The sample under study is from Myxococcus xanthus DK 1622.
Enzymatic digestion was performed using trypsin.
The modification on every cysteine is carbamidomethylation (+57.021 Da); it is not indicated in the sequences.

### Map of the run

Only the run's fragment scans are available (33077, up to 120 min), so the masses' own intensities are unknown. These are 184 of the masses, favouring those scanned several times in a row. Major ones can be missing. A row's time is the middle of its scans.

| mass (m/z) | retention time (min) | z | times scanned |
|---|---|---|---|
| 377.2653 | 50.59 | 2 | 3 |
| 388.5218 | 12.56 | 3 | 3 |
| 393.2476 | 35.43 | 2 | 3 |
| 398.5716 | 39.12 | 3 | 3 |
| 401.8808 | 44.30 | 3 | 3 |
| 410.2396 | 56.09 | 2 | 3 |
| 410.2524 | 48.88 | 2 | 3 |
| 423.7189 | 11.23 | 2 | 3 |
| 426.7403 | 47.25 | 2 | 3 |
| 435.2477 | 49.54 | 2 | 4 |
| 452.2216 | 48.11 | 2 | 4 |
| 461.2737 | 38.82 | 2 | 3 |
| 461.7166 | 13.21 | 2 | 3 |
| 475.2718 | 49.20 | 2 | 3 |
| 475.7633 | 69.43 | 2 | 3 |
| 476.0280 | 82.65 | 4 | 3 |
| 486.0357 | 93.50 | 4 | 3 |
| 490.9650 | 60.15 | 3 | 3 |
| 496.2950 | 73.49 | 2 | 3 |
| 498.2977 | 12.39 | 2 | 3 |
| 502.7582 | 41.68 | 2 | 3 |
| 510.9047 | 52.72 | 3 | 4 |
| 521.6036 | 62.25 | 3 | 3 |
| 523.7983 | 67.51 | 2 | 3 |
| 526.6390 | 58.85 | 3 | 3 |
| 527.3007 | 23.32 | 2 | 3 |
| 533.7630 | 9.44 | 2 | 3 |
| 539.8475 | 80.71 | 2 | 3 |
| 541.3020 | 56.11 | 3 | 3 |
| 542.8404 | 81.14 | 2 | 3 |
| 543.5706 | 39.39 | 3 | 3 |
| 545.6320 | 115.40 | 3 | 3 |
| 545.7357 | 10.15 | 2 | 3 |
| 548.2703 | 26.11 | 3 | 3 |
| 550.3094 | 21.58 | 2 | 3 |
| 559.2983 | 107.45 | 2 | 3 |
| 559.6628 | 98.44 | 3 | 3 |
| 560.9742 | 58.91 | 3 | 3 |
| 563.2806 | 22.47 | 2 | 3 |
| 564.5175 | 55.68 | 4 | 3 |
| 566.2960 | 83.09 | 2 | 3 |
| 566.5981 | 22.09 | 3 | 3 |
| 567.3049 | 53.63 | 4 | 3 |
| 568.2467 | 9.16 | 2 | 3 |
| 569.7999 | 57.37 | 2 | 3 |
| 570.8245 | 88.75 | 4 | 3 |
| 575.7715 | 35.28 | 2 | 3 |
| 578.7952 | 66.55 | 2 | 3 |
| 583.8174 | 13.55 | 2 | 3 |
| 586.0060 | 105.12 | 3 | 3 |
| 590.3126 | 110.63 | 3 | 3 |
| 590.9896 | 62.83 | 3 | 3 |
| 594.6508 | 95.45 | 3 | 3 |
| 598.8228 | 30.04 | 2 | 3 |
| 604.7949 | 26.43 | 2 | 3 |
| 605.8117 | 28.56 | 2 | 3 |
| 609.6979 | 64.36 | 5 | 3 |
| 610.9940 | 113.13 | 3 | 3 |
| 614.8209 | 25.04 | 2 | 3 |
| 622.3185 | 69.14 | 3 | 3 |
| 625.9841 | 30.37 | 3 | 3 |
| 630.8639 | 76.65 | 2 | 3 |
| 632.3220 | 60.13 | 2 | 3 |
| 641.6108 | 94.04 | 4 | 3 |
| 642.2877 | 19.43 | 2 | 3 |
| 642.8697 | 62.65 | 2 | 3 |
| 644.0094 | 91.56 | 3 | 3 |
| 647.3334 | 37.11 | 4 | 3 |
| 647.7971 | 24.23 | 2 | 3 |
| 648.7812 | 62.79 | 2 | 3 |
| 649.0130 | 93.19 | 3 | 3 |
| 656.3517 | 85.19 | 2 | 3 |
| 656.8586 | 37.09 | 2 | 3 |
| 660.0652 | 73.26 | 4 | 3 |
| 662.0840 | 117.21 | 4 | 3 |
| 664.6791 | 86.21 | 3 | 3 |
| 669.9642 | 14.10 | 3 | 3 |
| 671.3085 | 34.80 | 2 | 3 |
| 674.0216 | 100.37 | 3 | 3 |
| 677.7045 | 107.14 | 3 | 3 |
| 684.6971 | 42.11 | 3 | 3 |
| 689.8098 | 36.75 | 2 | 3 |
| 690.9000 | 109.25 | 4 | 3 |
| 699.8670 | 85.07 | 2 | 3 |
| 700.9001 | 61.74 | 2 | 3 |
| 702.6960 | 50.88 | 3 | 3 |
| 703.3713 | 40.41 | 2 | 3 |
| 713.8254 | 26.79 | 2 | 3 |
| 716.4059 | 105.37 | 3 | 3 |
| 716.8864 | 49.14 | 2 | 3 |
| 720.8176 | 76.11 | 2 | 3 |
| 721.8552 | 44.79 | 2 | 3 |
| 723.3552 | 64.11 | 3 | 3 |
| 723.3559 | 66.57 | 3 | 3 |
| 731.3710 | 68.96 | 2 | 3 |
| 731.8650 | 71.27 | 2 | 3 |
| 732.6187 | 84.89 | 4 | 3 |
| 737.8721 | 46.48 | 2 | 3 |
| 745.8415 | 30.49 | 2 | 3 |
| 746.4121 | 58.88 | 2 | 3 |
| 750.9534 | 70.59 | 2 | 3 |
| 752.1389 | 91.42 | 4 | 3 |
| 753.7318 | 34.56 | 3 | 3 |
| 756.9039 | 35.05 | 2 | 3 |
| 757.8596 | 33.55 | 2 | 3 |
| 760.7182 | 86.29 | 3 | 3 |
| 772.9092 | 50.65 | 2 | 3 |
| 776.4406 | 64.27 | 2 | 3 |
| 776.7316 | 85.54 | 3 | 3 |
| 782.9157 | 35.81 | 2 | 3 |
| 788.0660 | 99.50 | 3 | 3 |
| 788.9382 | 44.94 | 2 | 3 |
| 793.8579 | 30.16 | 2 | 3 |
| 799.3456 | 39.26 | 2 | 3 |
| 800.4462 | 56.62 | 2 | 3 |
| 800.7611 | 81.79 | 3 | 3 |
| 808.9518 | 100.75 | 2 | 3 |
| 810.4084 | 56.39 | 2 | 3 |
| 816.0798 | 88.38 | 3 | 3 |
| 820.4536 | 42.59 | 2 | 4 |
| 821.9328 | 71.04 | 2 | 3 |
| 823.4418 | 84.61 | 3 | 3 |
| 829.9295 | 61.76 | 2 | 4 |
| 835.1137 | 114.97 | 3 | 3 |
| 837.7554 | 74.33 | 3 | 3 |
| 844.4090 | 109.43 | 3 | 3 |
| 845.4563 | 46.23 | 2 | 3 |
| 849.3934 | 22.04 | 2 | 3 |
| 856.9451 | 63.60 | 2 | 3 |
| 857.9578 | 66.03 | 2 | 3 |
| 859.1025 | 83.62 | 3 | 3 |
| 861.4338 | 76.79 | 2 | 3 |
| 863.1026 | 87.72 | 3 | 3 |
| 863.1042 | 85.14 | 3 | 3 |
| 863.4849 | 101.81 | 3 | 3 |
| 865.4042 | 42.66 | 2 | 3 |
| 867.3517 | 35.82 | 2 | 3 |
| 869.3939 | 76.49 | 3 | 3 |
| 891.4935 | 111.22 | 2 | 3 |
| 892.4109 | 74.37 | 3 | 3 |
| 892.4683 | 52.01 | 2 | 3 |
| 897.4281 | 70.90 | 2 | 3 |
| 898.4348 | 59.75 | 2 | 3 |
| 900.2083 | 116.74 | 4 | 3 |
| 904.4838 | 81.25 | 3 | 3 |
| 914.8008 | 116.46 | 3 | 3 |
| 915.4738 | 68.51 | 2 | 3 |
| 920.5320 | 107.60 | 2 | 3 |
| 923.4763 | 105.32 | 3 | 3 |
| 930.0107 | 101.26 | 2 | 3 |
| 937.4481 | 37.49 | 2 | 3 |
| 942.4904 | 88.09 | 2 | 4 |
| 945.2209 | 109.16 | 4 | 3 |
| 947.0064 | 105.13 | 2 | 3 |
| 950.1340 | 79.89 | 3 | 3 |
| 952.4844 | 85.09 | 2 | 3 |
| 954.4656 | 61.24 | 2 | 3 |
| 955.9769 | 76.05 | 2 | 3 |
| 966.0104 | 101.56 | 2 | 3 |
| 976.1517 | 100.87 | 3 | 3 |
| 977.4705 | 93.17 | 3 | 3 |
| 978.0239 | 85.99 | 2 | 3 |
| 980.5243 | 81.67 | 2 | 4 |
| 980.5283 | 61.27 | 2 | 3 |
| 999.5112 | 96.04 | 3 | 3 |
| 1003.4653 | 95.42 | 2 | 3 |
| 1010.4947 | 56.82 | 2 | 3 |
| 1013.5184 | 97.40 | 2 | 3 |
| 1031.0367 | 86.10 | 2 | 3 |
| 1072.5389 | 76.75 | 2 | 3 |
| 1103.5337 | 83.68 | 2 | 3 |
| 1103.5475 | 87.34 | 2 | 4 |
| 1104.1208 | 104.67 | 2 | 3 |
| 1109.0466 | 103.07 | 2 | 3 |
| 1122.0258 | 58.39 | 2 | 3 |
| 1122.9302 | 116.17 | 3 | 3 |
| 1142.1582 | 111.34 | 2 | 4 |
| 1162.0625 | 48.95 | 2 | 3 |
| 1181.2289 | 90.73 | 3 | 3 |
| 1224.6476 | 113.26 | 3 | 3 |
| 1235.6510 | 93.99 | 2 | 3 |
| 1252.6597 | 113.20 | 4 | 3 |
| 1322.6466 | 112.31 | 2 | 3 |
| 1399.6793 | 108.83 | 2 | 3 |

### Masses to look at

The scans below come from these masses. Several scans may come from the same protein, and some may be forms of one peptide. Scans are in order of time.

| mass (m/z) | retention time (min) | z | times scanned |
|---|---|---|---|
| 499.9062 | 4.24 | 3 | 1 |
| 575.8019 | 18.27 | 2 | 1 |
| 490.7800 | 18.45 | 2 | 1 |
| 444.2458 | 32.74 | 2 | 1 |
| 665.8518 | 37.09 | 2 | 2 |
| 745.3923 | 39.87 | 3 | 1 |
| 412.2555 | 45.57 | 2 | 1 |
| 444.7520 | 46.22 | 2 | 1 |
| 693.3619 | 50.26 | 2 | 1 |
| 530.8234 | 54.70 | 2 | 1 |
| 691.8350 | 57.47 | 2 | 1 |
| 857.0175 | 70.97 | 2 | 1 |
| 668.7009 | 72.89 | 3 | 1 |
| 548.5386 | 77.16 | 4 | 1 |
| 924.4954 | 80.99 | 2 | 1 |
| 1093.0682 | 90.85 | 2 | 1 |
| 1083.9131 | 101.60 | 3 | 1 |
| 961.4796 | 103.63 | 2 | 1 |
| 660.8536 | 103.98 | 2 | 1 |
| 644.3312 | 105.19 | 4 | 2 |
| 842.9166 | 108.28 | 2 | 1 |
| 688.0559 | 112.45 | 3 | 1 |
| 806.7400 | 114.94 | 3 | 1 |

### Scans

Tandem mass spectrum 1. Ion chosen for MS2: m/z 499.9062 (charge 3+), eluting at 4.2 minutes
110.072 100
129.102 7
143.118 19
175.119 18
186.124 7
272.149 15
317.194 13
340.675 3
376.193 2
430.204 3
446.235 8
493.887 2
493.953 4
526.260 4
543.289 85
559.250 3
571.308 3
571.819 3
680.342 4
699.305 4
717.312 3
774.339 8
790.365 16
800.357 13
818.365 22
Peaks accounted for: y1 at 175.119 | y3 at 317.194 | y4 at 446.235 | y5 at 543.289 | y5(2+) at 272.149 | y6 at 680.342 | y6(2+) at 340.675 | b4 at 430.204 | b5 at 559.250 | b7 at 717.312 | b8 at 818.365 | y5-17 at 526.260 | b7-18 at 699.305 | b8-18 at 800.357 | a8 at 790.365 | H immonium at 110.072
Call: RSGEEGTTHPEAAR - firm
From: diguanylate cyclase (MXAN_2997, Q1D817)

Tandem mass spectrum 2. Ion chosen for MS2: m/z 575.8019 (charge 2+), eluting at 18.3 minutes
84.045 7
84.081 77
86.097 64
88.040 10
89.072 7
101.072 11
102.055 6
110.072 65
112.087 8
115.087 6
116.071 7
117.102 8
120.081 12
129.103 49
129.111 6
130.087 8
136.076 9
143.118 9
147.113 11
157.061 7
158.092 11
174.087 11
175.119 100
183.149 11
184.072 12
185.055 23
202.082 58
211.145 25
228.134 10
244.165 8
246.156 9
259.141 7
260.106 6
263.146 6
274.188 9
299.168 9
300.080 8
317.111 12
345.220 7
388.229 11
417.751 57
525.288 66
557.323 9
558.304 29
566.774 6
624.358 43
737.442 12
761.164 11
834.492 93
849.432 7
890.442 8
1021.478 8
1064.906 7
Peaks accounted for: y1 at 175.119 | y2 at 274.188 | y3 at 388.229 | y4 at 525.288 | y5 at 624.358 | y6 at 737.442 | y7 at 834.492 | y7(2+) at 417.751 | b2 at 202.082 | b3 at 317.111 | y1-17 at 158.092 | b2-18 at 184.072 | b2-17 at 185.055 | b3-17 at 300.080 | a2 at 174.087 | int PL-28 at 183.149 | int PL at 211.145 | L/I immonium at 86.097 | D immonium at 88.040 | H immonium at 110.072 | R-17 immonium at 112.087
Call: NSDPLVHNVR - firm
From: TonB-dependent receptor (MXAN_5726, Q1D0F9)

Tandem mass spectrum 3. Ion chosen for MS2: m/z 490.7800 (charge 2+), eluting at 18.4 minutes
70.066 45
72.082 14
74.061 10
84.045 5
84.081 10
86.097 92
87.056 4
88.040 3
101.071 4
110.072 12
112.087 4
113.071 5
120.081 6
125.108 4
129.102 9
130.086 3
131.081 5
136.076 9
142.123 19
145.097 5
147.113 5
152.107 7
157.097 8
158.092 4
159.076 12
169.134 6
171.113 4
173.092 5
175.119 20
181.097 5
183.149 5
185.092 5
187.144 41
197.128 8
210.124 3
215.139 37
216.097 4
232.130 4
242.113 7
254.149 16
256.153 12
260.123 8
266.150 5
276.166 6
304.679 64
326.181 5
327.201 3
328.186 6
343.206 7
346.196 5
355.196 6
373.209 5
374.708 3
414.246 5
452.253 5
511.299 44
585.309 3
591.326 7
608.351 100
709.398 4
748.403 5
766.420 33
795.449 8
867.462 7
Peaks accounted for: y1 at 175.119 | y3 at 343.206 | y4 at 414.246 | y5 at 511.299 | y5(2+) at 256.153 | y6 at 608.351 | y6(2+) at 304.679 | y7 at 709.398 | y8 at 766.420 | y9 at 867.462 | b2 at 215.139 | b4 at 373.209 | y1-17 at 158.092 | y3-17 at 326.181 | y6-17 at 591.326 | y7-18(2+) at 346.196 | y8-18 at 748.403 | y8-18(2+) at 374.708 | b2-18 at 197.128 | b3-18 at 254.149 | b5-18 at 452.253 | a2 at 187.144 | int TG-28 at 131.081 | int TG at 159.076 | int TGT-18 at 242.113 | int TGT at 260.123 | int PPA at 266.150 | P immonium at 70.066 | T immonium at 74.061 | L/I immonium at 86.097 | R-17 immonium at 112.087
Call: LTGTPPAPAR - firm
From: TonB-dependent receptor (MXAN_5726, Q1D0F9)

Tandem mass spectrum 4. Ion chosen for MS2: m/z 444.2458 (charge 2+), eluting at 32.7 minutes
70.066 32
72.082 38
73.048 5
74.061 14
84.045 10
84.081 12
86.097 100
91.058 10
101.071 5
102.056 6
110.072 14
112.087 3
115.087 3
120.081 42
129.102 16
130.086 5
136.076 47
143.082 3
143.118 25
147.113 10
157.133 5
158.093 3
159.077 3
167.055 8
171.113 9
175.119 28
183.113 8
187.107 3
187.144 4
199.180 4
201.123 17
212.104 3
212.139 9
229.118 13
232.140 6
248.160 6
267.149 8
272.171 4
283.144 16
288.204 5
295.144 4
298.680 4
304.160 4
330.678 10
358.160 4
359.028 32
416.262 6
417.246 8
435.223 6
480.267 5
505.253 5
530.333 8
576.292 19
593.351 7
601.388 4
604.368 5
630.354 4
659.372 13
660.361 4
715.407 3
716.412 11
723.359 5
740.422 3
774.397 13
Peaks accounted for: y1 at 175.119 | y2 at 304.160 | y3 at 417.246 | y4 at 530.333 | y5 at 659.372 | y6 at 774.397 | b2 at 229.118 | b3 at 358.160 | y1-17 at 158.093 | a2 at 201.123 | E-18 immonium at 84.045 | L/I immonium at 86.097 | E immonium at 102.056 | R-17 immonium at 112.087
Call: LDELIER - firm
From: YdhG-like domain-containing protein (MXAN_1684, Q1DBN7)

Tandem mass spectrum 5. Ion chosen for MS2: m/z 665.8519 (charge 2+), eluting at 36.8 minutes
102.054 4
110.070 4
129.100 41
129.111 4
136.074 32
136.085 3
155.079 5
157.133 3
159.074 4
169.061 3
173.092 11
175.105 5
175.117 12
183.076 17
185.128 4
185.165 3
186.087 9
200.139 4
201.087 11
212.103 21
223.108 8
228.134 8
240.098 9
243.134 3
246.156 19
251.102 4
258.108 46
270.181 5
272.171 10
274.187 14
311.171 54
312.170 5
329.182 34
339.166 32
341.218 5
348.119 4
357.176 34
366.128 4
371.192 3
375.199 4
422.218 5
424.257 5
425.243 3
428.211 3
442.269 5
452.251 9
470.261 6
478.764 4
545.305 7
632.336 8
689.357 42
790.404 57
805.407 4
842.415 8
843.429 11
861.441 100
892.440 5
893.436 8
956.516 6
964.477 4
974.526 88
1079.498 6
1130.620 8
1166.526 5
Peaks accounted for: y1 at 175.117 | y2 at 246.156 | y3 at 375.199 | y5 at 545.305 | y6 at 632.336 | y7 at 689.357 | y8 at 790.404 | y9 at 861.441 | y10 at 974.526 | y12 at 1130.620 | b2 at 201.087 | b3 at 258.108 | b4 at 357.176 | b5 at 470.261 | y9-18(2+) at 422.218 | y10-18(2+) at 478.764 | b2-18 at 183.076 | b3-18 at 240.098 | b4-18 at 339.166 | b5-18 at 452.251 | a1 at 102.054 | a2 at 173.092 | a4 at 329.182 | a5 at 442.269 | int IA-28 at 157.133 | int IA at 185.128 | int AGV at 228.134 | int LE at 243.134 | int GVI at 270.181 | int AGVI at 341.218 | int GLEA at 371.192
Call: EAGVIATGSGLEAR - firm
From: Amino acid adenyltransferase (MXAN_4305, Q1D4E3)

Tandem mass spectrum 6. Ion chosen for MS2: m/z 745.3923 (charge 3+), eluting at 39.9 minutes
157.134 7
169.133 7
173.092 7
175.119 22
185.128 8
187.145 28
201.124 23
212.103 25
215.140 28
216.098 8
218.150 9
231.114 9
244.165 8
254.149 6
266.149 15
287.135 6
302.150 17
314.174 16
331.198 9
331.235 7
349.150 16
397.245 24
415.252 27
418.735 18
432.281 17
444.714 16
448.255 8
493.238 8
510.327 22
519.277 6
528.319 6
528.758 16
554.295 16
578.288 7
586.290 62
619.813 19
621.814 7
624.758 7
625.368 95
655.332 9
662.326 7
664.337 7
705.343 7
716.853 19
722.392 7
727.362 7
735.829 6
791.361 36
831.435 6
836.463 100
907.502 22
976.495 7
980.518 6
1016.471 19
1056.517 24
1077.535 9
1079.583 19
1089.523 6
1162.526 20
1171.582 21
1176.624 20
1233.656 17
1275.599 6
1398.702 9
Peaks accounted for: y2 at 218.150 | y6 at 528.319 | y7 at 625.368 | y9 at 836.463 | y9(2+) at 418.735 | y10 at 907.502 | y12 at 1079.583 | y16(2+) at 722.392 | b7 at 662.326 | b8 at 791.361 | b9(2+) at 444.714 | b10(2+) at 493.238 | b11 at 1056.517 | b11(2+) at 528.758 | b12(2+) at 578.288 | b14(2+) at 664.337 | b15 at 1398.702 | y2-17 at 201.124 | b13-18(2+) at 619.813 | b14-18(2+) at 655.332 | int TA at 173.092 | int PN at 212.103 | int PPA at 266.149
Call: GPHTPTAEPPAVTAAPNPPGGVAK - good
From: diguanylate cyclase (MXAN_2997, Q1D817)

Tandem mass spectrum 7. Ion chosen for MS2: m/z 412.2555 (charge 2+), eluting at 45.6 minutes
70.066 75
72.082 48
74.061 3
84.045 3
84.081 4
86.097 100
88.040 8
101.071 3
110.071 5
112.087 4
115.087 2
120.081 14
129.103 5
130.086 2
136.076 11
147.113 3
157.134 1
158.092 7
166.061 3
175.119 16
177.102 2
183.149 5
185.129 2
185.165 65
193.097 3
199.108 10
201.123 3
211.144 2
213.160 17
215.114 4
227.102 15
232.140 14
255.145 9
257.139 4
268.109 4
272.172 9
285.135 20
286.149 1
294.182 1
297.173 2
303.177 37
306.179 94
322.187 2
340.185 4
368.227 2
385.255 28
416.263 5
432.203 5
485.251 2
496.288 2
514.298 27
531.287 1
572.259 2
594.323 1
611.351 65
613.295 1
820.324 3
Peaks accounted for: y1 at 175.119 | y2 at 272.172 | y3 at 385.255 | y4 at 514.298 | y5 at 611.351 | y5(2+) at 306.179 | b2 at 213.160 | y1-17 at 158.092 | y2-17 at 255.145 | y3-17 at 368.227 | y4-18 at 496.288 | y5-17 at 594.323 | y5-18(2+) at 297.173 | a2 at 185.165 | int LP-28 at 183.149 | int PE-28 at 199.108 | int LP at 211.144 | int PE at 227.102 | int LPE at 340.185 | P immonium at 70.066 | V immonium at 72.082 | E-18 immonium at 84.045 | L/I immonium at 86.097 | R-17 immonium at 112.087
Call: VLPELPR - firm
From: Amino acid adenyltransferase (MXAN_4305, Q1D4E3)
Looks chimeric with: FHFGTDDLAGR (3+, m/z 412.53): y2 at 232.140 | b2 at 285.135 | y3 at 303.177 | y4 at 416.263 | b3 at 432.203 | y5 at 531.287 | b7 at 820.324

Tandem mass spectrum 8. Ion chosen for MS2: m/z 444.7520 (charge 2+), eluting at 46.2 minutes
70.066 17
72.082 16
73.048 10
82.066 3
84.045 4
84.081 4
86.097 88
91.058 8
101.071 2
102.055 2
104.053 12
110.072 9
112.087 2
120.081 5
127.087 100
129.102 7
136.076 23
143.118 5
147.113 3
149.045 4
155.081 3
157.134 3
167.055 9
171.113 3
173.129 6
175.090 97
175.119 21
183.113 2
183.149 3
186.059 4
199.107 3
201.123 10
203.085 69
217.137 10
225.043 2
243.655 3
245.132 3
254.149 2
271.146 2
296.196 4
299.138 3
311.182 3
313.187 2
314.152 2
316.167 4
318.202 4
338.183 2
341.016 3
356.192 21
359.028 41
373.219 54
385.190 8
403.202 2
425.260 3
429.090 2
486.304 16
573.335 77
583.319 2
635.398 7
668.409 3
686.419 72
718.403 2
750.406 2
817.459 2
Peaks accounted for: y1 at 175.119 | y3 at 373.219 | y4 at 486.304 | y4(2+) at 243.655 | y5 at 573.335 | y6 at 686.419 | y7 at 817.459 | b2 at 203.085 | b3 at 316.167 | b4 at 403.202 | y3-17 at 356.192 | y6-18 at 668.409 | b4-18 at 385.190 | a2 at 175.090 | int PT-28 at 171.113 | int LS-28 at 173.129 | int LS-18 at 183.113 | int PT at 199.107 | int LS at 201.123 | int ML-28 at 217.137 | int ML at 245.132 | P immonium at 70.066 | L/I immonium at 86.097 | M immonium at 104.053 | R-17 immonium at 112.087
Call: AMLSIPTR - firm
From: STAS/SEC14 domain-containing protein (MXAN_6351, Q1CYP8)

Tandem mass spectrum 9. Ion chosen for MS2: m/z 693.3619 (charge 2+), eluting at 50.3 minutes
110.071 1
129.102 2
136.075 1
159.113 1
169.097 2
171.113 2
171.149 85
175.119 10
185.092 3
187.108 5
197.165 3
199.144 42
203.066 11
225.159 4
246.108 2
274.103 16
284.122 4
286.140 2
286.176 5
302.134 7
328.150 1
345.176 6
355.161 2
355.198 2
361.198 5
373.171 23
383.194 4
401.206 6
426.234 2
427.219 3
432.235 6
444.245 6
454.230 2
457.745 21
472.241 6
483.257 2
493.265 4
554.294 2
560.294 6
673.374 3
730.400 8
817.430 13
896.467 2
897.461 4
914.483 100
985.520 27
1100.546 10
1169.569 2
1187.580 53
Peaks accounted for: y1 at 175.119 | y2 at 361.198 | y3 at 432.235 | y4 at 560.294 | y5 at 673.374 | y6 at 730.400 | y7 at 817.430 | y8 at 914.483 | y8(2+) at 457.745 | y9 at 985.520 | y9(2+) at 493.265 | y10 at 1100.546 | y11 at 1187.580 | b2 at 199.144 | b3 at 286.176 | b4 at 401.206 | b5 at 472.241 | y8-18 at 896.467 | y8-17 at 897.461 | y11-18 at 1169.569 | b4-18 at 383.194 | b5-18 at 454.230 | a2 at 171.149 | a5 at 444.245 | int VS-28 at 159.113 | int AP at 169.097 | int GL at 171.113 | int PS at 185.092 | int VS at 187.108 | int SD at 203.066 | int SDA at 274.103 | int DAP at 284.122 | int VSD at 302.134 | int PSGL at 355.198 | int VSDA at 373.171 | int PSGLQ at 483.257 | int PSGLQA at 554.294
Call: VVSDAPSGLQAWR - firm
From: STAS/SEC14 domain-containing protein (MXAN_6351, Q1CYP8)

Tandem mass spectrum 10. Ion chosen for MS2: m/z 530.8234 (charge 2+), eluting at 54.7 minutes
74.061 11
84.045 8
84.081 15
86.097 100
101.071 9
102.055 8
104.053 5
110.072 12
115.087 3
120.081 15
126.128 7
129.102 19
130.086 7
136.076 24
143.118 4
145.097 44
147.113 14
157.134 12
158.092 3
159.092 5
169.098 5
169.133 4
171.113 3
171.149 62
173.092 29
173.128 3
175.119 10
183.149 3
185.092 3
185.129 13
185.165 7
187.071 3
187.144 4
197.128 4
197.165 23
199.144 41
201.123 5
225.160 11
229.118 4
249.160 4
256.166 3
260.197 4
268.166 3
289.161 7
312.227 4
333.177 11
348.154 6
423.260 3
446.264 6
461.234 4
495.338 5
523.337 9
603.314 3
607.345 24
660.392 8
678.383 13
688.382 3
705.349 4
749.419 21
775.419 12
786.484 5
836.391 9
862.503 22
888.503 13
Peaks accounted for: y1 at 147.113 | y2 at 260.197 | y3 at 423.260 | y5 at 607.345 | y6 at 678.383 | y7 at 749.419 | y8 at 862.503 | b2 at 199.144 | b3 at 312.227 | y1-18 at 129.102 | y1-17 at 130.086 | a2 at 171.149 | int IA-28 at 157.134 | int AP at 169.098 | int PS at 185.092 | int IA at 185.129 | int IAA at 256.166 | int PSY at 348.154 | K-17 immonium at 84.081 | L/I immonium at 86.097 | Y immonium at 136.076
Call: VVIAAPSYLK - firm
From: Transcriptional regulator, LysR family (MXAN_4356, Q1D494)
Looks chimeric with: TALDTLIGEK (2+, m/z 530.80): b2 at 173.092 | y3 at 333.177 | y4 at 446.264 | y6 at 660.392 | y7 at 775.419 | y8 at 888.503

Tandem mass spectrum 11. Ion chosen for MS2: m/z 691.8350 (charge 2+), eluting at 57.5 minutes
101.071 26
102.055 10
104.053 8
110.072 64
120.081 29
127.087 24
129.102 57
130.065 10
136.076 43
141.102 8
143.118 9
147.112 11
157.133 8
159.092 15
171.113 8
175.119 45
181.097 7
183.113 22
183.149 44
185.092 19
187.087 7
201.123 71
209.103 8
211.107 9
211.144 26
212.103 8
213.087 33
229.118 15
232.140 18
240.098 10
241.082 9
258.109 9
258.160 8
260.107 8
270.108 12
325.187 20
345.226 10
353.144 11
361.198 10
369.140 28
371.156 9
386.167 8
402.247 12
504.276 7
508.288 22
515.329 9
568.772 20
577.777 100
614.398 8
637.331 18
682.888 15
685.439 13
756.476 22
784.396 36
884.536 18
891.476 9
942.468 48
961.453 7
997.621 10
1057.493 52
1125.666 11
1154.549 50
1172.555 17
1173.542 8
Peaks accounted for: y1 at 175.119 | y2 at 232.140 | y3 at 345.226 | y4 at 508.288 | y5 at 637.331 | y6 at 784.396 | y8 at 942.468 | y9 at 1057.493 | y10 at 1154.549 | y10(2+) at 577.777 | b2 at 229.118 | y10-18(2+) at 568.772 | b2-18 at 211.107 | a1 at 102.055 | a2 at 201.123 | int LG-28 at 143.118 | int LG at 171.113 | int PD-28 at 185.092 | int PD at 213.087 | int PDG at 270.108 | int PDGT at 371.156 | F immonium at 120.081 | Y immonium at 136.076
Call: EVPDGTFEYLGR - firm
From: Amino acid adenyltransferase (MXAN_4305, Q1D4E3)

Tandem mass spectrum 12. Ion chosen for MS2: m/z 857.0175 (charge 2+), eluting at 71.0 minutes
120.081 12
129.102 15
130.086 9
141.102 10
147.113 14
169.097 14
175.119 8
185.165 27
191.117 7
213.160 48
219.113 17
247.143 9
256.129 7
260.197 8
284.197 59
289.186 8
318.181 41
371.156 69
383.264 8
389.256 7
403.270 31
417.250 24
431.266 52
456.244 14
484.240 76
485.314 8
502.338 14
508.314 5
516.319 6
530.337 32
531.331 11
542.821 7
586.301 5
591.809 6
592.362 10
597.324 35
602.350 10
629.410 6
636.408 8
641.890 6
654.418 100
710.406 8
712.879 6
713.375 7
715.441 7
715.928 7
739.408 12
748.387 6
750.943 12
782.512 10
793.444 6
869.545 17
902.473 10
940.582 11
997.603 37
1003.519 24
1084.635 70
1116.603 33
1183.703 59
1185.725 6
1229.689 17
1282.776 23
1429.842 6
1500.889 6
Peaks accounted for: y1 at 147.113 | y2 at 260.197 | y6 at 654.418 | y7 at 782.512 | y8 at 869.545 | y9 at 940.582 | y10 at 997.603 | y11 at 1084.635 | y11(2+) at 542.821 | y12 at 1183.703 | y13 at 1282.776 | y13(2+) at 641.890 | y14 at 1429.842 | y15 at 1500.889 | y15(2+) at 750.943 | b2 at 213.160 | b3 at 284.197 | b4 at 431.266 | b5 at 530.337 | y1-18 at 129.102 | y1-17 at 130.086 | y6-18 at 636.408 | a2 at 185.165 | a4 at 403.270 | a5 at 502.338 | int AF-28 at 191.117 | int AF at 219.113 | int FV at 247.143 | int VAF at 318.181 | int VAFV at 417.250 | int PPSLL at 508.314 | F immonium at 120.081
Call: LVAFVVSGASKPPSLLK - firm
From: Amino acid adenyltransferase (MXAN_4305, Q1D4E3)

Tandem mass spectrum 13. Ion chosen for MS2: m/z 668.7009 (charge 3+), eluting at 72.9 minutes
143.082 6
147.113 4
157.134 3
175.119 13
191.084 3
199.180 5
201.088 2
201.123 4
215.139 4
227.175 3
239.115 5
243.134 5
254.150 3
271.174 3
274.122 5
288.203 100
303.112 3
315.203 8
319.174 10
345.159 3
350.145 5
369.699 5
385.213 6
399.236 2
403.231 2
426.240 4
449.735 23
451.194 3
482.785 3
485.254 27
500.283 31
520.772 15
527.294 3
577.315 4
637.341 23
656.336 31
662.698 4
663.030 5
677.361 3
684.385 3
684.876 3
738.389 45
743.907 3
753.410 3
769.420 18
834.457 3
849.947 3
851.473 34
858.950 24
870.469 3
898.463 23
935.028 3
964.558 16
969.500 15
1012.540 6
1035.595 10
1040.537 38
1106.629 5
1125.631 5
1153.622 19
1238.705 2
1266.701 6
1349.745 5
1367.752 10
Peaks accounted for: y1 at 175.119 | y2 at 288.203 | y3 at 403.231 | y4 at 500.283 | y5 at 637.341 | y5(2+) at 319.174 | y6 at 738.389 | y6(2+) at 369.699 | y7 at 851.473 | y7(2+) at 426.240 | y8 at 964.558 | y8(2+) at 482.785 | y9 at 1035.595 | y10 at 1106.629 | b3 at 399.236 | b5 at 527.294 | b6 at 656.336 | b7 at 769.420 | b7(2+) at 385.213 | b8 at 898.463 | b8(2+) at 449.735 | b9 at 969.500 | b9(2+) at 485.254 | b10 at 1040.537 | b10(2+) at 520.772 | b11 at 1153.622 | b11(2+) at 577.315 | b12 at 1266.701 | b13 at 1367.752 | b13(2+) at 684.385 | b16(2+) at 858.950 | y2-17 at 271.174 | b13-18 at 1349.745 | b14-18(2+) at 743.907 | b16-18(2+) at 849.947 | a8 at 870.469 | a10 at 1012.540 | a11 at 1125.631 | a12 at 1238.705 | prec-18(3+) at 662.698 | prec-17(3+) at 663.030 | int AA at 143.082 | int LL-28 at 199.180 | int EA at 201.088 | int LT at 215.139 | int LL at 227.175 | int TH at 239.115 | int IE at 243.134 | int HPD at 350.145 | int THPD at 451.194
Call: RIEAGEIEAALLTHPDIR - firm
From: Amino acid adenyltransferase (MXAN_4305, Q1D4E3)

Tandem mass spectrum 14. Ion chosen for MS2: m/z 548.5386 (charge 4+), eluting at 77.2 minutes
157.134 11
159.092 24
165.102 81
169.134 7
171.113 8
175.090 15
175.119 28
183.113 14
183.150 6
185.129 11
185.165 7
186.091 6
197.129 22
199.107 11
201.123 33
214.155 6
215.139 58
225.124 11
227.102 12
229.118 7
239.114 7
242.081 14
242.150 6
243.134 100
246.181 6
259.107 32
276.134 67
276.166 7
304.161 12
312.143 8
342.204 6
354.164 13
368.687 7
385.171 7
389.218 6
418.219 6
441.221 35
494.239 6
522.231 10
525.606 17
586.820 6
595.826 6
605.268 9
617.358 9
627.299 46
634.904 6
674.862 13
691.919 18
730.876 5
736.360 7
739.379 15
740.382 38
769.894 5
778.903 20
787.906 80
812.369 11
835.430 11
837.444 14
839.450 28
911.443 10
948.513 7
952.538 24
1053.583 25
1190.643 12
Peaks accounted for: y1 at 175.119 | y2 at 304.161 | y3 at 441.221 | y4 at 627.299 | y5 at 740.382 | y6 at 839.450 | y7 at 952.538 | y8 at 1053.583 | y9 at 1190.643 | y9(2+) at 595.826 | y11(2+) at 674.862 | y12(2+) at 739.379 | y13(2+) at 787.906 | y13(3+) at 525.606 | y14(2+) at 837.444 | b2 at 276.134 | b3 at 389.218 | y9-18(2+) at 586.820 | y13-18(2+) at 778.903 | b2-17 at 259.107 | int VP-28 at 169.134 | int VP at 197.129 | int PE-28 at 199.107 | int EV-28 at 201.123 | int QL-28 at 214.155 | int TL at 215.139 | int LE-18 at 225.124 | int PE at 227.102 | int EV at 229.118 | int TH at 239.114 | int QL at 242.150 | int LE at 243.134 | int LEV at 342.204 | int PEGT at 385.171 | int PEGTH at 522.231 | W immonium at 159.092
Call: FQLEVPEGTHTLVLWHER - firm
From: TonB-dependent receptor (MXAN_5726, Q1D0F9)

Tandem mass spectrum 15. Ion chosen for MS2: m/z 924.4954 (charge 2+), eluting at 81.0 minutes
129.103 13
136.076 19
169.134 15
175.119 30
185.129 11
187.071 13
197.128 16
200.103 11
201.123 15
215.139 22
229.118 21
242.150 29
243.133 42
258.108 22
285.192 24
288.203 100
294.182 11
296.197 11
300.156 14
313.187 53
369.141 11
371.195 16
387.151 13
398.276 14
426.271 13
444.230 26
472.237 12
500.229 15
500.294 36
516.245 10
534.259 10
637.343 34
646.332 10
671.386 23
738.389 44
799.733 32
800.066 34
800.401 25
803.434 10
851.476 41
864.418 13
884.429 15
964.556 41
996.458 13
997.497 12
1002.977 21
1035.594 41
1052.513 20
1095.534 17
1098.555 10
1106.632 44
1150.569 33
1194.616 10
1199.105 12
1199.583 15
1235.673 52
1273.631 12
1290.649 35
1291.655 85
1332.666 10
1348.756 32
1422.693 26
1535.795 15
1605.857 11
Compared with scan 13, the neutral mass is about 156.10 Da lighter. The peaks in common include that scan's y1, y2, y5, y6, y7, y8, y9 and y10. Moved by the same mass: that scan's b3 to 243.133 (b2 here), b5 to 371.195 (b4 here), b10 to 884.429 (b9 here).
Peaks accounted for: y1 at 175.119 | y2 at 288.203 | y5 at 637.343 | y6 at 738.389 | y7 at 851.476 | y8 at 964.556 | y9 at 1035.594 | y10 at 1106.632 | y11 at 1235.673 | y12 at 1348.756 | y15 at 1605.857 | y15(2+) at 803.434 | b2 at 243.133 | b4 at 371.195 | b9 at 884.429 | a2 at 215.139 | int EAG at 258.108 | int GEI at 300.156 | int EAGE at 387.151
Call: IEAGEIEAALLTHPDIR - firm
From: Amino acid adenyltransferase (MXAN_4305, Q1D4E3)

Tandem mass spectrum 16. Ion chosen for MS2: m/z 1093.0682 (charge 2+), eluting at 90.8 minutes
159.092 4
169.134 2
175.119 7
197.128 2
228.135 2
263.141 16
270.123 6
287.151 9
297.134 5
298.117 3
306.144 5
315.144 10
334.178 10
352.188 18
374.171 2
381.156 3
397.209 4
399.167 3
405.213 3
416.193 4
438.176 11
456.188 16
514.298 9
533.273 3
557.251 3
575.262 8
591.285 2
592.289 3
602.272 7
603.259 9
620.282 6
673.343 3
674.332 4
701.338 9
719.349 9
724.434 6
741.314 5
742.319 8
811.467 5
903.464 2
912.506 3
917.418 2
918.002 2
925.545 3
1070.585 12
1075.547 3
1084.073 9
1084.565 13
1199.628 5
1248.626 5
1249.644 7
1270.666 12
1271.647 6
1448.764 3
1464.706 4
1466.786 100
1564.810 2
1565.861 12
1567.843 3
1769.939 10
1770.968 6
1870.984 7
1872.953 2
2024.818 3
Peaks accounted for: y1 at 175.119 | y4 at 514.298 | y6 at 724.434 | y7 at 811.467 | y8 at 912.506 | y10 at 1070.585 | y11 at 1199.628 | y12 at 1270.666 | y14 at 1466.786 | y15 at 1565.861 | y17 at 1769.939 | y18 at 1870.984 | b2 at 315.144 | b3 at 416.193 | b5 at 620.282 | b6 at 719.349 | y14-18 at 1448.764 | b2-18 at 297.134 | b2-17 at 298.117 | b3-17 at 399.167 | b4-17 at 456.188 | b5-18 at 602.272 | b5-17 at 603.259 | b6-18 at 701.338 | a2 at 287.151 | a5 at 592.289 | prec-18(2+) at 1084.073 | prec-17(2+) at 1084.565 | int VP-28 at 169.134 | int VP at 197.128 | int TGF at 306.144 | int PVAE at 397.209 | int TGFV at 405.213 | W immonium at 159.092
Call: QWTGFVPVAEGTTSPLPLER - firm
From: Ig domain protein (MXAN_5098, Q1D271)

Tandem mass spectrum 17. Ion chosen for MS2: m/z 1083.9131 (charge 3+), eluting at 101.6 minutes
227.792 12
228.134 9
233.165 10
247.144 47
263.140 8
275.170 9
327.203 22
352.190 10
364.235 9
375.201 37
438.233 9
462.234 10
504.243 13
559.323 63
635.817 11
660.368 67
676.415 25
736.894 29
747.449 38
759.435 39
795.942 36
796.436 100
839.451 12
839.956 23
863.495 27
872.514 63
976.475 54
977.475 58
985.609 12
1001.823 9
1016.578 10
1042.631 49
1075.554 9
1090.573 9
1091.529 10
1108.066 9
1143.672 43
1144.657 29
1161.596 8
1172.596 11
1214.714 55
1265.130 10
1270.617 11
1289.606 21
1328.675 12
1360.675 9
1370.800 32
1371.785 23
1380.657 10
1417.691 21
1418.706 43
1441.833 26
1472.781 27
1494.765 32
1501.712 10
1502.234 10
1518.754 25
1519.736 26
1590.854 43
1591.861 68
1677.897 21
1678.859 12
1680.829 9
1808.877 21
Peaks accounted for: y5 at 559.323 | y6 at 660.368 | y7 at 759.435 | y8 at 872.514 | y9 at 985.609 | y10 at 1042.631 | y11 at 1143.672 | y12 at 1214.714 | y14 at 1370.800 | y15 at 1441.833 | b3 at 364.235 | b6 at 676.415 | b7 at 747.449 | b10 at 1016.578 | b14 at 1494.765 | b15 at 1680.829 | b16 at 1808.877 | y26-17(2+) at 1328.675 | int AGV at 228.134
Call: LLHVNVAPATTFDDWQAGVATGILVTPSVTR - firm
From: Ig domain protein (MXAN_5098, Q1D271)

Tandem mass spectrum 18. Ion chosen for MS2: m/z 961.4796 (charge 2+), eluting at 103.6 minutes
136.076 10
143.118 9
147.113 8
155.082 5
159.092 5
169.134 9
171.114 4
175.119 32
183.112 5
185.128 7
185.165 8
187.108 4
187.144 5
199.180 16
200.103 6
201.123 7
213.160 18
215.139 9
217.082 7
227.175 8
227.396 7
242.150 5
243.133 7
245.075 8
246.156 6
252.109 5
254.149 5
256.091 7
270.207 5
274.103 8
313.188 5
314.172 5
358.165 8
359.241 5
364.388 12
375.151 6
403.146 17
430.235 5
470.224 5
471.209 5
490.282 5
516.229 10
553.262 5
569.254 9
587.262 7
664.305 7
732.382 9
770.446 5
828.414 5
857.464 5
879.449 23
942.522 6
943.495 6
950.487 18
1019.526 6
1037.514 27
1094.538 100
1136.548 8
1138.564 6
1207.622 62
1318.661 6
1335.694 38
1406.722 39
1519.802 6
Peaks accounted for: y1 at 175.119 | y2 at 246.156 | y3 at 359.241 | y4 at 490.282 | y6 at 732.382 | y7 at 879.449 | y8 at 950.487 | y9 at 1037.514 | y10 at 1094.538 | y11 at 1207.622 | y12 at 1335.694 | y13 at 1406.722 | y14 at 1519.802 | b3 at 274.103 | b4 at 403.146 | b5 at 516.229 | b6 at 587.262 | b8 at 828.414 | y12-17 at 1318.661 | b3-18 at 256.091 | b6-18 at 569.254 | a4 at 375.151 | int LG-28 at 143.118 | int LG at 171.114 | int LA at 185.128 | int AQ at 200.103 | int EL-28 at 215.139 | int TD at 217.082 | int QL at 242.150 | int EL at 243.133 | int DE at 245.075 | int LAQ at 313.188 | int ELA at 314.172
Call: GTDELAQLGSAFNQMLAR - firm
From: diguanylate cyclase (MXAN_2997, Q1D817)

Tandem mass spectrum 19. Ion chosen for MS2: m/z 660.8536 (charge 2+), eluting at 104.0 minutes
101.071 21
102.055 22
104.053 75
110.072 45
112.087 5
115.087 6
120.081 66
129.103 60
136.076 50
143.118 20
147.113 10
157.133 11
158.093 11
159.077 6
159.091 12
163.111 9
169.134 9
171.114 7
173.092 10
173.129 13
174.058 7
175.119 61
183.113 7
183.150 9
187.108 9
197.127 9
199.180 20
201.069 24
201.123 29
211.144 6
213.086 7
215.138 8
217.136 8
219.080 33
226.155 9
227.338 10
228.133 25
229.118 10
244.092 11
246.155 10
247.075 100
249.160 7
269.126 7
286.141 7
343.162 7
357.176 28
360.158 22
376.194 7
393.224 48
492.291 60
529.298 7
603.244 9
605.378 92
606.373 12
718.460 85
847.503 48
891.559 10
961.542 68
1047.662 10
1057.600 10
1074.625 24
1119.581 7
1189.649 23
Peaks accounted for: y1 at 175.119 | y2 at 246.155 | y3 at 393.224 | y4 at 492.291 | y5 at 605.378 | y6 at 718.460 | y7 at 847.503 | y8 at 961.542 | y9 at 1074.625 | y10 at 1189.649 | b2 at 247.075 | b3 at 360.158 | b5 at 603.244 | y1-17 at 158.093 | y3-17 at 376.194 | y9-17 at 1057.600 | a2 at 219.080 | int DL-28 at 201.123 | int LN at 228.133 | int DL at 229.118 | int NE at 244.092 | int DLN at 343.162 | int LNE at 357.176 | E immonium at 102.055 | M immonium at 104.053 | R-17 immonium at 112.087 | F immonium at 120.081
Call: MDLNELLVFAR - firm
From: Transcriptional regulator, LysR family (MXAN_4356, Q1D494)

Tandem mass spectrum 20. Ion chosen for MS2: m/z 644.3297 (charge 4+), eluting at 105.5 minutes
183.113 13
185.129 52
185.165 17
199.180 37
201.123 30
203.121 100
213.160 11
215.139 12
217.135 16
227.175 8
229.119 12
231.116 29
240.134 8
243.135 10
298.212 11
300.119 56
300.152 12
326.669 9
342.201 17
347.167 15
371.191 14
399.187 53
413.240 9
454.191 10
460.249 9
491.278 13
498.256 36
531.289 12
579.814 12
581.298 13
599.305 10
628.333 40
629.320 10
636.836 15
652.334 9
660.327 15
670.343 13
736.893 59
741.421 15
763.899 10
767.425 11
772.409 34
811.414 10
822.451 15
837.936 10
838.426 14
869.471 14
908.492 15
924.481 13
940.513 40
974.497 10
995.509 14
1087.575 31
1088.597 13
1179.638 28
Peaks accounted for: y4 at 491.278 | y5 at 628.333 | y6 at 741.421 | y7 at 869.471 | y8 at 940.513 | y9 at 1087.575 | y10(2+) at 579.814 | y11(2+) at 636.836 | y13(2+) at 736.893 | y14(2+) at 772.409 | y15(2+) at 837.936 | b2 at 231.116 | y14-17(2+) at 763.899 | b8-18 at 811.414 | a2 at 203.121 | int PSD at 300.119 | int PSDV at 399.187 | int PSDVV at 498.256 | int PSDVVT at 599.305
Call: VMPSDVVTAMASLNAFAQLHGMKR - firm
From: STAS/SEC14 domain-containing protein (MXAN_6351, Q1CYP8)

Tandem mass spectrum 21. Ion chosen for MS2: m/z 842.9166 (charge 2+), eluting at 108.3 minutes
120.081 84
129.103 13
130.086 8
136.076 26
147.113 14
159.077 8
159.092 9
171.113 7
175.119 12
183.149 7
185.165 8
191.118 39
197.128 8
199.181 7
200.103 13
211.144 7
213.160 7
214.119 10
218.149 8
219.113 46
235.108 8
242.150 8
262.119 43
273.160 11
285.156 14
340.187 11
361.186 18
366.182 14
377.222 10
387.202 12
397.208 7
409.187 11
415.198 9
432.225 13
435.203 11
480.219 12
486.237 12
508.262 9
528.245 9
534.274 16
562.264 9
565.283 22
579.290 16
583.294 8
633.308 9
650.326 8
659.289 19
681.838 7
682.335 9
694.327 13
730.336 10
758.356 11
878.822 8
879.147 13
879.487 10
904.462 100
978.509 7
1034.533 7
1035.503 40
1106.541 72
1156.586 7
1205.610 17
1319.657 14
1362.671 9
Peaks accounted for: y1 at 147.113 | y3 at 377.222 | y4 at 508.262 | y5 at 565.283 | y6 at 694.327 | y8 at 904.462 | y9 at 1035.503 | y10 at 1106.541 | y11 at 1205.610 | y12 at 1319.657 | b2 at 219.113 | b3 at 366.182 | b4 at 480.219 | b5 at 579.290 | b6 at 650.326 | y1-18 at 129.103 | y1-17 at 130.086 | b5-17 at 562.264 | b6-17 at 633.308 | a2 at 191.118 | int VA at 171.113 | int PL-28 at 183.149 | int PL at 211.144 | int NV at 214.119 | int FN at 262.119 | int NVA at 285.156 | int PLE at 340.187 | int FNV at 361.186 | int PLEG at 397.208 | int FFN at 409.187 | int FNVA at 432.225 | int PLEGM at 528.245 | int PLEGMM at 659.289 | F immonium at 120.081
Call: AFFNVAMPLEGMMVK - firm
From: TonB-dependent receptor (MXAN_5726, Q1D0F9)

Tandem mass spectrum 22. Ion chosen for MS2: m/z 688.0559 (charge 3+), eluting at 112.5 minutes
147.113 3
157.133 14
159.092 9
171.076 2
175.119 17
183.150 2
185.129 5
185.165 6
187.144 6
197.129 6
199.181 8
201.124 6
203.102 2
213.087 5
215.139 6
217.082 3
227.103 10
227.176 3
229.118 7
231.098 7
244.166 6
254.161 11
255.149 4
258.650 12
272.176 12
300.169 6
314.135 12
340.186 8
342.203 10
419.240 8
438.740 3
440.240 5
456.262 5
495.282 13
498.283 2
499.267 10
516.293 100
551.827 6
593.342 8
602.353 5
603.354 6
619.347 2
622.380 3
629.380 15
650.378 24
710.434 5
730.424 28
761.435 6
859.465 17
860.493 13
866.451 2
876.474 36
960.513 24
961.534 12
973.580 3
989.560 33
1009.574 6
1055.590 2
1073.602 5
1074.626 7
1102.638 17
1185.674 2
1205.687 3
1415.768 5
Peaks accounted for: y1 at 175.119 | y3 at 419.240 | y4 at 516.293 | y4(2+) at 258.650 | y5 at 629.380 | y6 at 730.424 | y7 at 859.465 | y8 at 960.513 | y9 at 1073.602 | b2 at 254.161 | b3 at 440.240 | b5 at 650.378 | b7 at 876.474 | b7(2+) at 438.740 | b8 at 989.560 | b8(2+) at 495.282 | b9 at 1102.638 | b9(2+) at 551.827 | b10(2+) at 602.353 | y4-18 at 498.283 | y4-17 at 499.267 | y9-18 at 1055.590 | b10-18 at 1185.674 | b10-18(2+) at 593.342 | b12-18 at 1415.768 | a5 at 622.380 | int LT-28 at 187.144 | int LT-18 at 197.129 | int LL-28 at 199.181 | int TE-28 at 203.102 | int TE-18 at 213.087 | int LT at 215.139 | int PE at 227.103 | int LL at 227.176 | int TE at 231.098 | int LPE at 340.186 | W immonium at 159.092
Call: RPWPLPELLTETLPPFR - firm
From: Ig domain protein (MXAN_5098, Q1D271)

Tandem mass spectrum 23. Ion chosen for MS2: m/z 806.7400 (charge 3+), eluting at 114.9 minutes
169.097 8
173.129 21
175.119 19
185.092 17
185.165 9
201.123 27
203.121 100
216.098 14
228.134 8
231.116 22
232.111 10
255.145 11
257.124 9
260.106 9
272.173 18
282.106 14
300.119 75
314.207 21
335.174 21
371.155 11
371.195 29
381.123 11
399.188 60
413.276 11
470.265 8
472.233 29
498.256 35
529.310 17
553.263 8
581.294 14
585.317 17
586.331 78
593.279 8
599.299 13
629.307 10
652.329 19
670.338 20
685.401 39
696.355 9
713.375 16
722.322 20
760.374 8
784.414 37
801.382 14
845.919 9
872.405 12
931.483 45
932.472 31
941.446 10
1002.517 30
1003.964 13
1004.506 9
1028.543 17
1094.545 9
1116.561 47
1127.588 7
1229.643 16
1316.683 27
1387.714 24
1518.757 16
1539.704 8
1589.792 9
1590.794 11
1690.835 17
Against scan 20, the neutral mass is about 156.09 Da lighter. Recurring here: scan 20's b2. Shifted by that mass: that scan's y5 to 472.233 (y4 here), y6 to 585.317 (y5 here), y7 to 713.375 (y6 here), y8 to 784.414 (y7 here), y9 to 931.483 (y8 here).
Peaks accounted for: y3 at 335.174 | y4 at 472.233 | y5 at 585.317 | y6 at 713.375 | y7 at 784.414 | y8 at 931.483 | y9 at 1002.517 | y10 at 1116.561 | y11 at 1229.643 | y12 at 1316.683 | y13 at 1387.714 | y14 at 1518.757 | y15 at 1589.792 | y16 at 1690.835 | y16(2+) at 845.919 | y21(2+) at 1094.545 | b2 at 231.116 | y6-17 at 696.355 | a2 at 203.121 | int PSD-18 at 282.106 | int PSD at 300.119 | int PSDV at 399.188 | int PSDVV at 498.256 | int PSDVVT at 599.299 | y15 M+1 at 1590.794
Call: VMPSDVVTAMASLNAFAQLHGMK - firm
From: STAS/SEC14 domain-containing protein (MXAN_6351, Q1CYP8)
Looks chimeric with: VCGYIEPLPSDAVQQYEFVDDIVGGSIPR (4+, m/z 806.65): y1 at 175.119 | b2 at 260.106 | y2 at 272.173 | y5 at 529.310 | y6 at 586.331 | b5 at 593.279 | y7 at 685.401 | b6 at 722.322 | y10 at 1028.543

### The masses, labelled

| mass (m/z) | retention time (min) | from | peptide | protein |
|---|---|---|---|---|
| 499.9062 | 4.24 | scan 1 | RSGEEGTTHPEAAR | diguanylate cyclase (Q1D817) |
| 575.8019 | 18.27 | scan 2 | NSDPLVHNVR | TonB-dependent receptor (Q1D0F9) |
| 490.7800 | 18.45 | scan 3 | LTGTPPAPAR | TonB-dependent receptor (Q1D0F9) |
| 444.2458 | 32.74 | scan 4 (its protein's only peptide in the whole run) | LDELIER | YdhG-like domain-containing protein (Q1DBN7) (rests on one peptide) |
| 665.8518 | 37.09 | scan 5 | EAGVIATGSGLEAR | Amino acid adenyltransferase (Q1D4E3) |
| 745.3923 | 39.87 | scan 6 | GPHTPTAEPPAVTAAPNPPGGVAK | diguanylate cyclase (Q1D817) |
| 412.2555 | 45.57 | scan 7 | VLPELPR | Amino acid adenyltransferase (Q1D4E3) |
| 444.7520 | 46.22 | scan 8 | AMLSIPTR | STAS/SEC14 domain-containing protein (Q1CYP8) |
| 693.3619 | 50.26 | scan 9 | VVSDAPSGLQAWR | STAS/SEC14 domain-containing protein (Q1CYP8) |
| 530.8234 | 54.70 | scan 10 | VVIAAPSYLK | Transcriptional regulator, LysR family (Q1D494) |
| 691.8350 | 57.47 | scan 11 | EVPDGTFEYLGR | Amino acid adenyltransferase (Q1D4E3) |
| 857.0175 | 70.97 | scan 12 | LVAFVVSGASKPPSLLK | Amino acid adenyltransferase (Q1D4E3) |
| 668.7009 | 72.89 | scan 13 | RIEAGEIEAALLTHPDIR | Amino acid adenyltransferase (Q1D4E3) |
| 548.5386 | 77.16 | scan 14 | FQLEVPEGTHTLVLWHER | TonB-dependent receptor (Q1D0F9) |
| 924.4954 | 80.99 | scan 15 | IEAGEIEAALLTHPDIR | Amino acid adenyltransferase (Q1D4E3) |
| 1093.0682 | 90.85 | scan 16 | QWTGFVPVAEGTTSPLPLER | Ig domain protein (Q1D271) |
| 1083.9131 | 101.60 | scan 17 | LLHVNVAPATTFDDWQAGVATGILVTPSVTR | Ig domain protein (Q1D271) |
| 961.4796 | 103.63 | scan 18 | GTDELAQLGSAFNQMLAR | diguanylate cyclase (Q1D817) |
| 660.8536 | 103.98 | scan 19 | MDLNELLVFAR | Transcriptional regulator, LysR family (Q1D494) |
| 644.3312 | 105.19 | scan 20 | VMPSDVVTAMASLNAFAQLHGMKR | STAS/SEC14 domain-containing protein (Q1CYP8) |
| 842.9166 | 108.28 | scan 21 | AFFNVAMPLEGMMVK | TonB-dependent receptor (Q1D0F9) |
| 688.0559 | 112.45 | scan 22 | RPWPLPELLTETLPPFR | Ig domain protein (Q1D271) |
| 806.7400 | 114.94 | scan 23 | VMPSDVVTAMASLNAFAQLHGMK | STAS/SEC14 domain-containing protein (Q1CYP8) |

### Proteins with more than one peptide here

- Scans 1, 6 and 18: 3 peptides of diguanylate cyclase (MXAN_2997, Q1D817). These scans cover residues 103-116, 228-245 and 621-644 of its 645 residues.
- Scans 2, 3, 14 and 21: 4 peptides of TonB-dependent receptor (MXAN_5726, Q1D0F9). These scans cover residues 71-80, 157-166, 174-188 and 229-246 of its 274 residues.
- Scans 5, 7, 11, 12, 13 and 15: 6 peptides of Amino acid adenyltransferase (MXAN_4305, Q1D4E3). These scans cover residues 390-401, 412-460 and 480-486 of its 504 residues.
- Scans 8, 9, 20 and 23: 4 peptides of STAS/SEC14 domain-containing protein (MXAN_6351, Q1CYP8). These scans cover residues 56-79, 83-95 and 100-107 of its 125 residues.
- Scans 10 and 19: 2 peptides of Transcriptional regulator, LysR family (MXAN_4356, Q1D494). These scans cover residues 1-11 and 161-170 of its 293 residues.
- Scans 16, 17 and 22: 3 peptides of Ig domain protein (MXAN_5098, Q1D271). These scans cover residues 181-211, 237-256 and 520-536 of its 739 residues.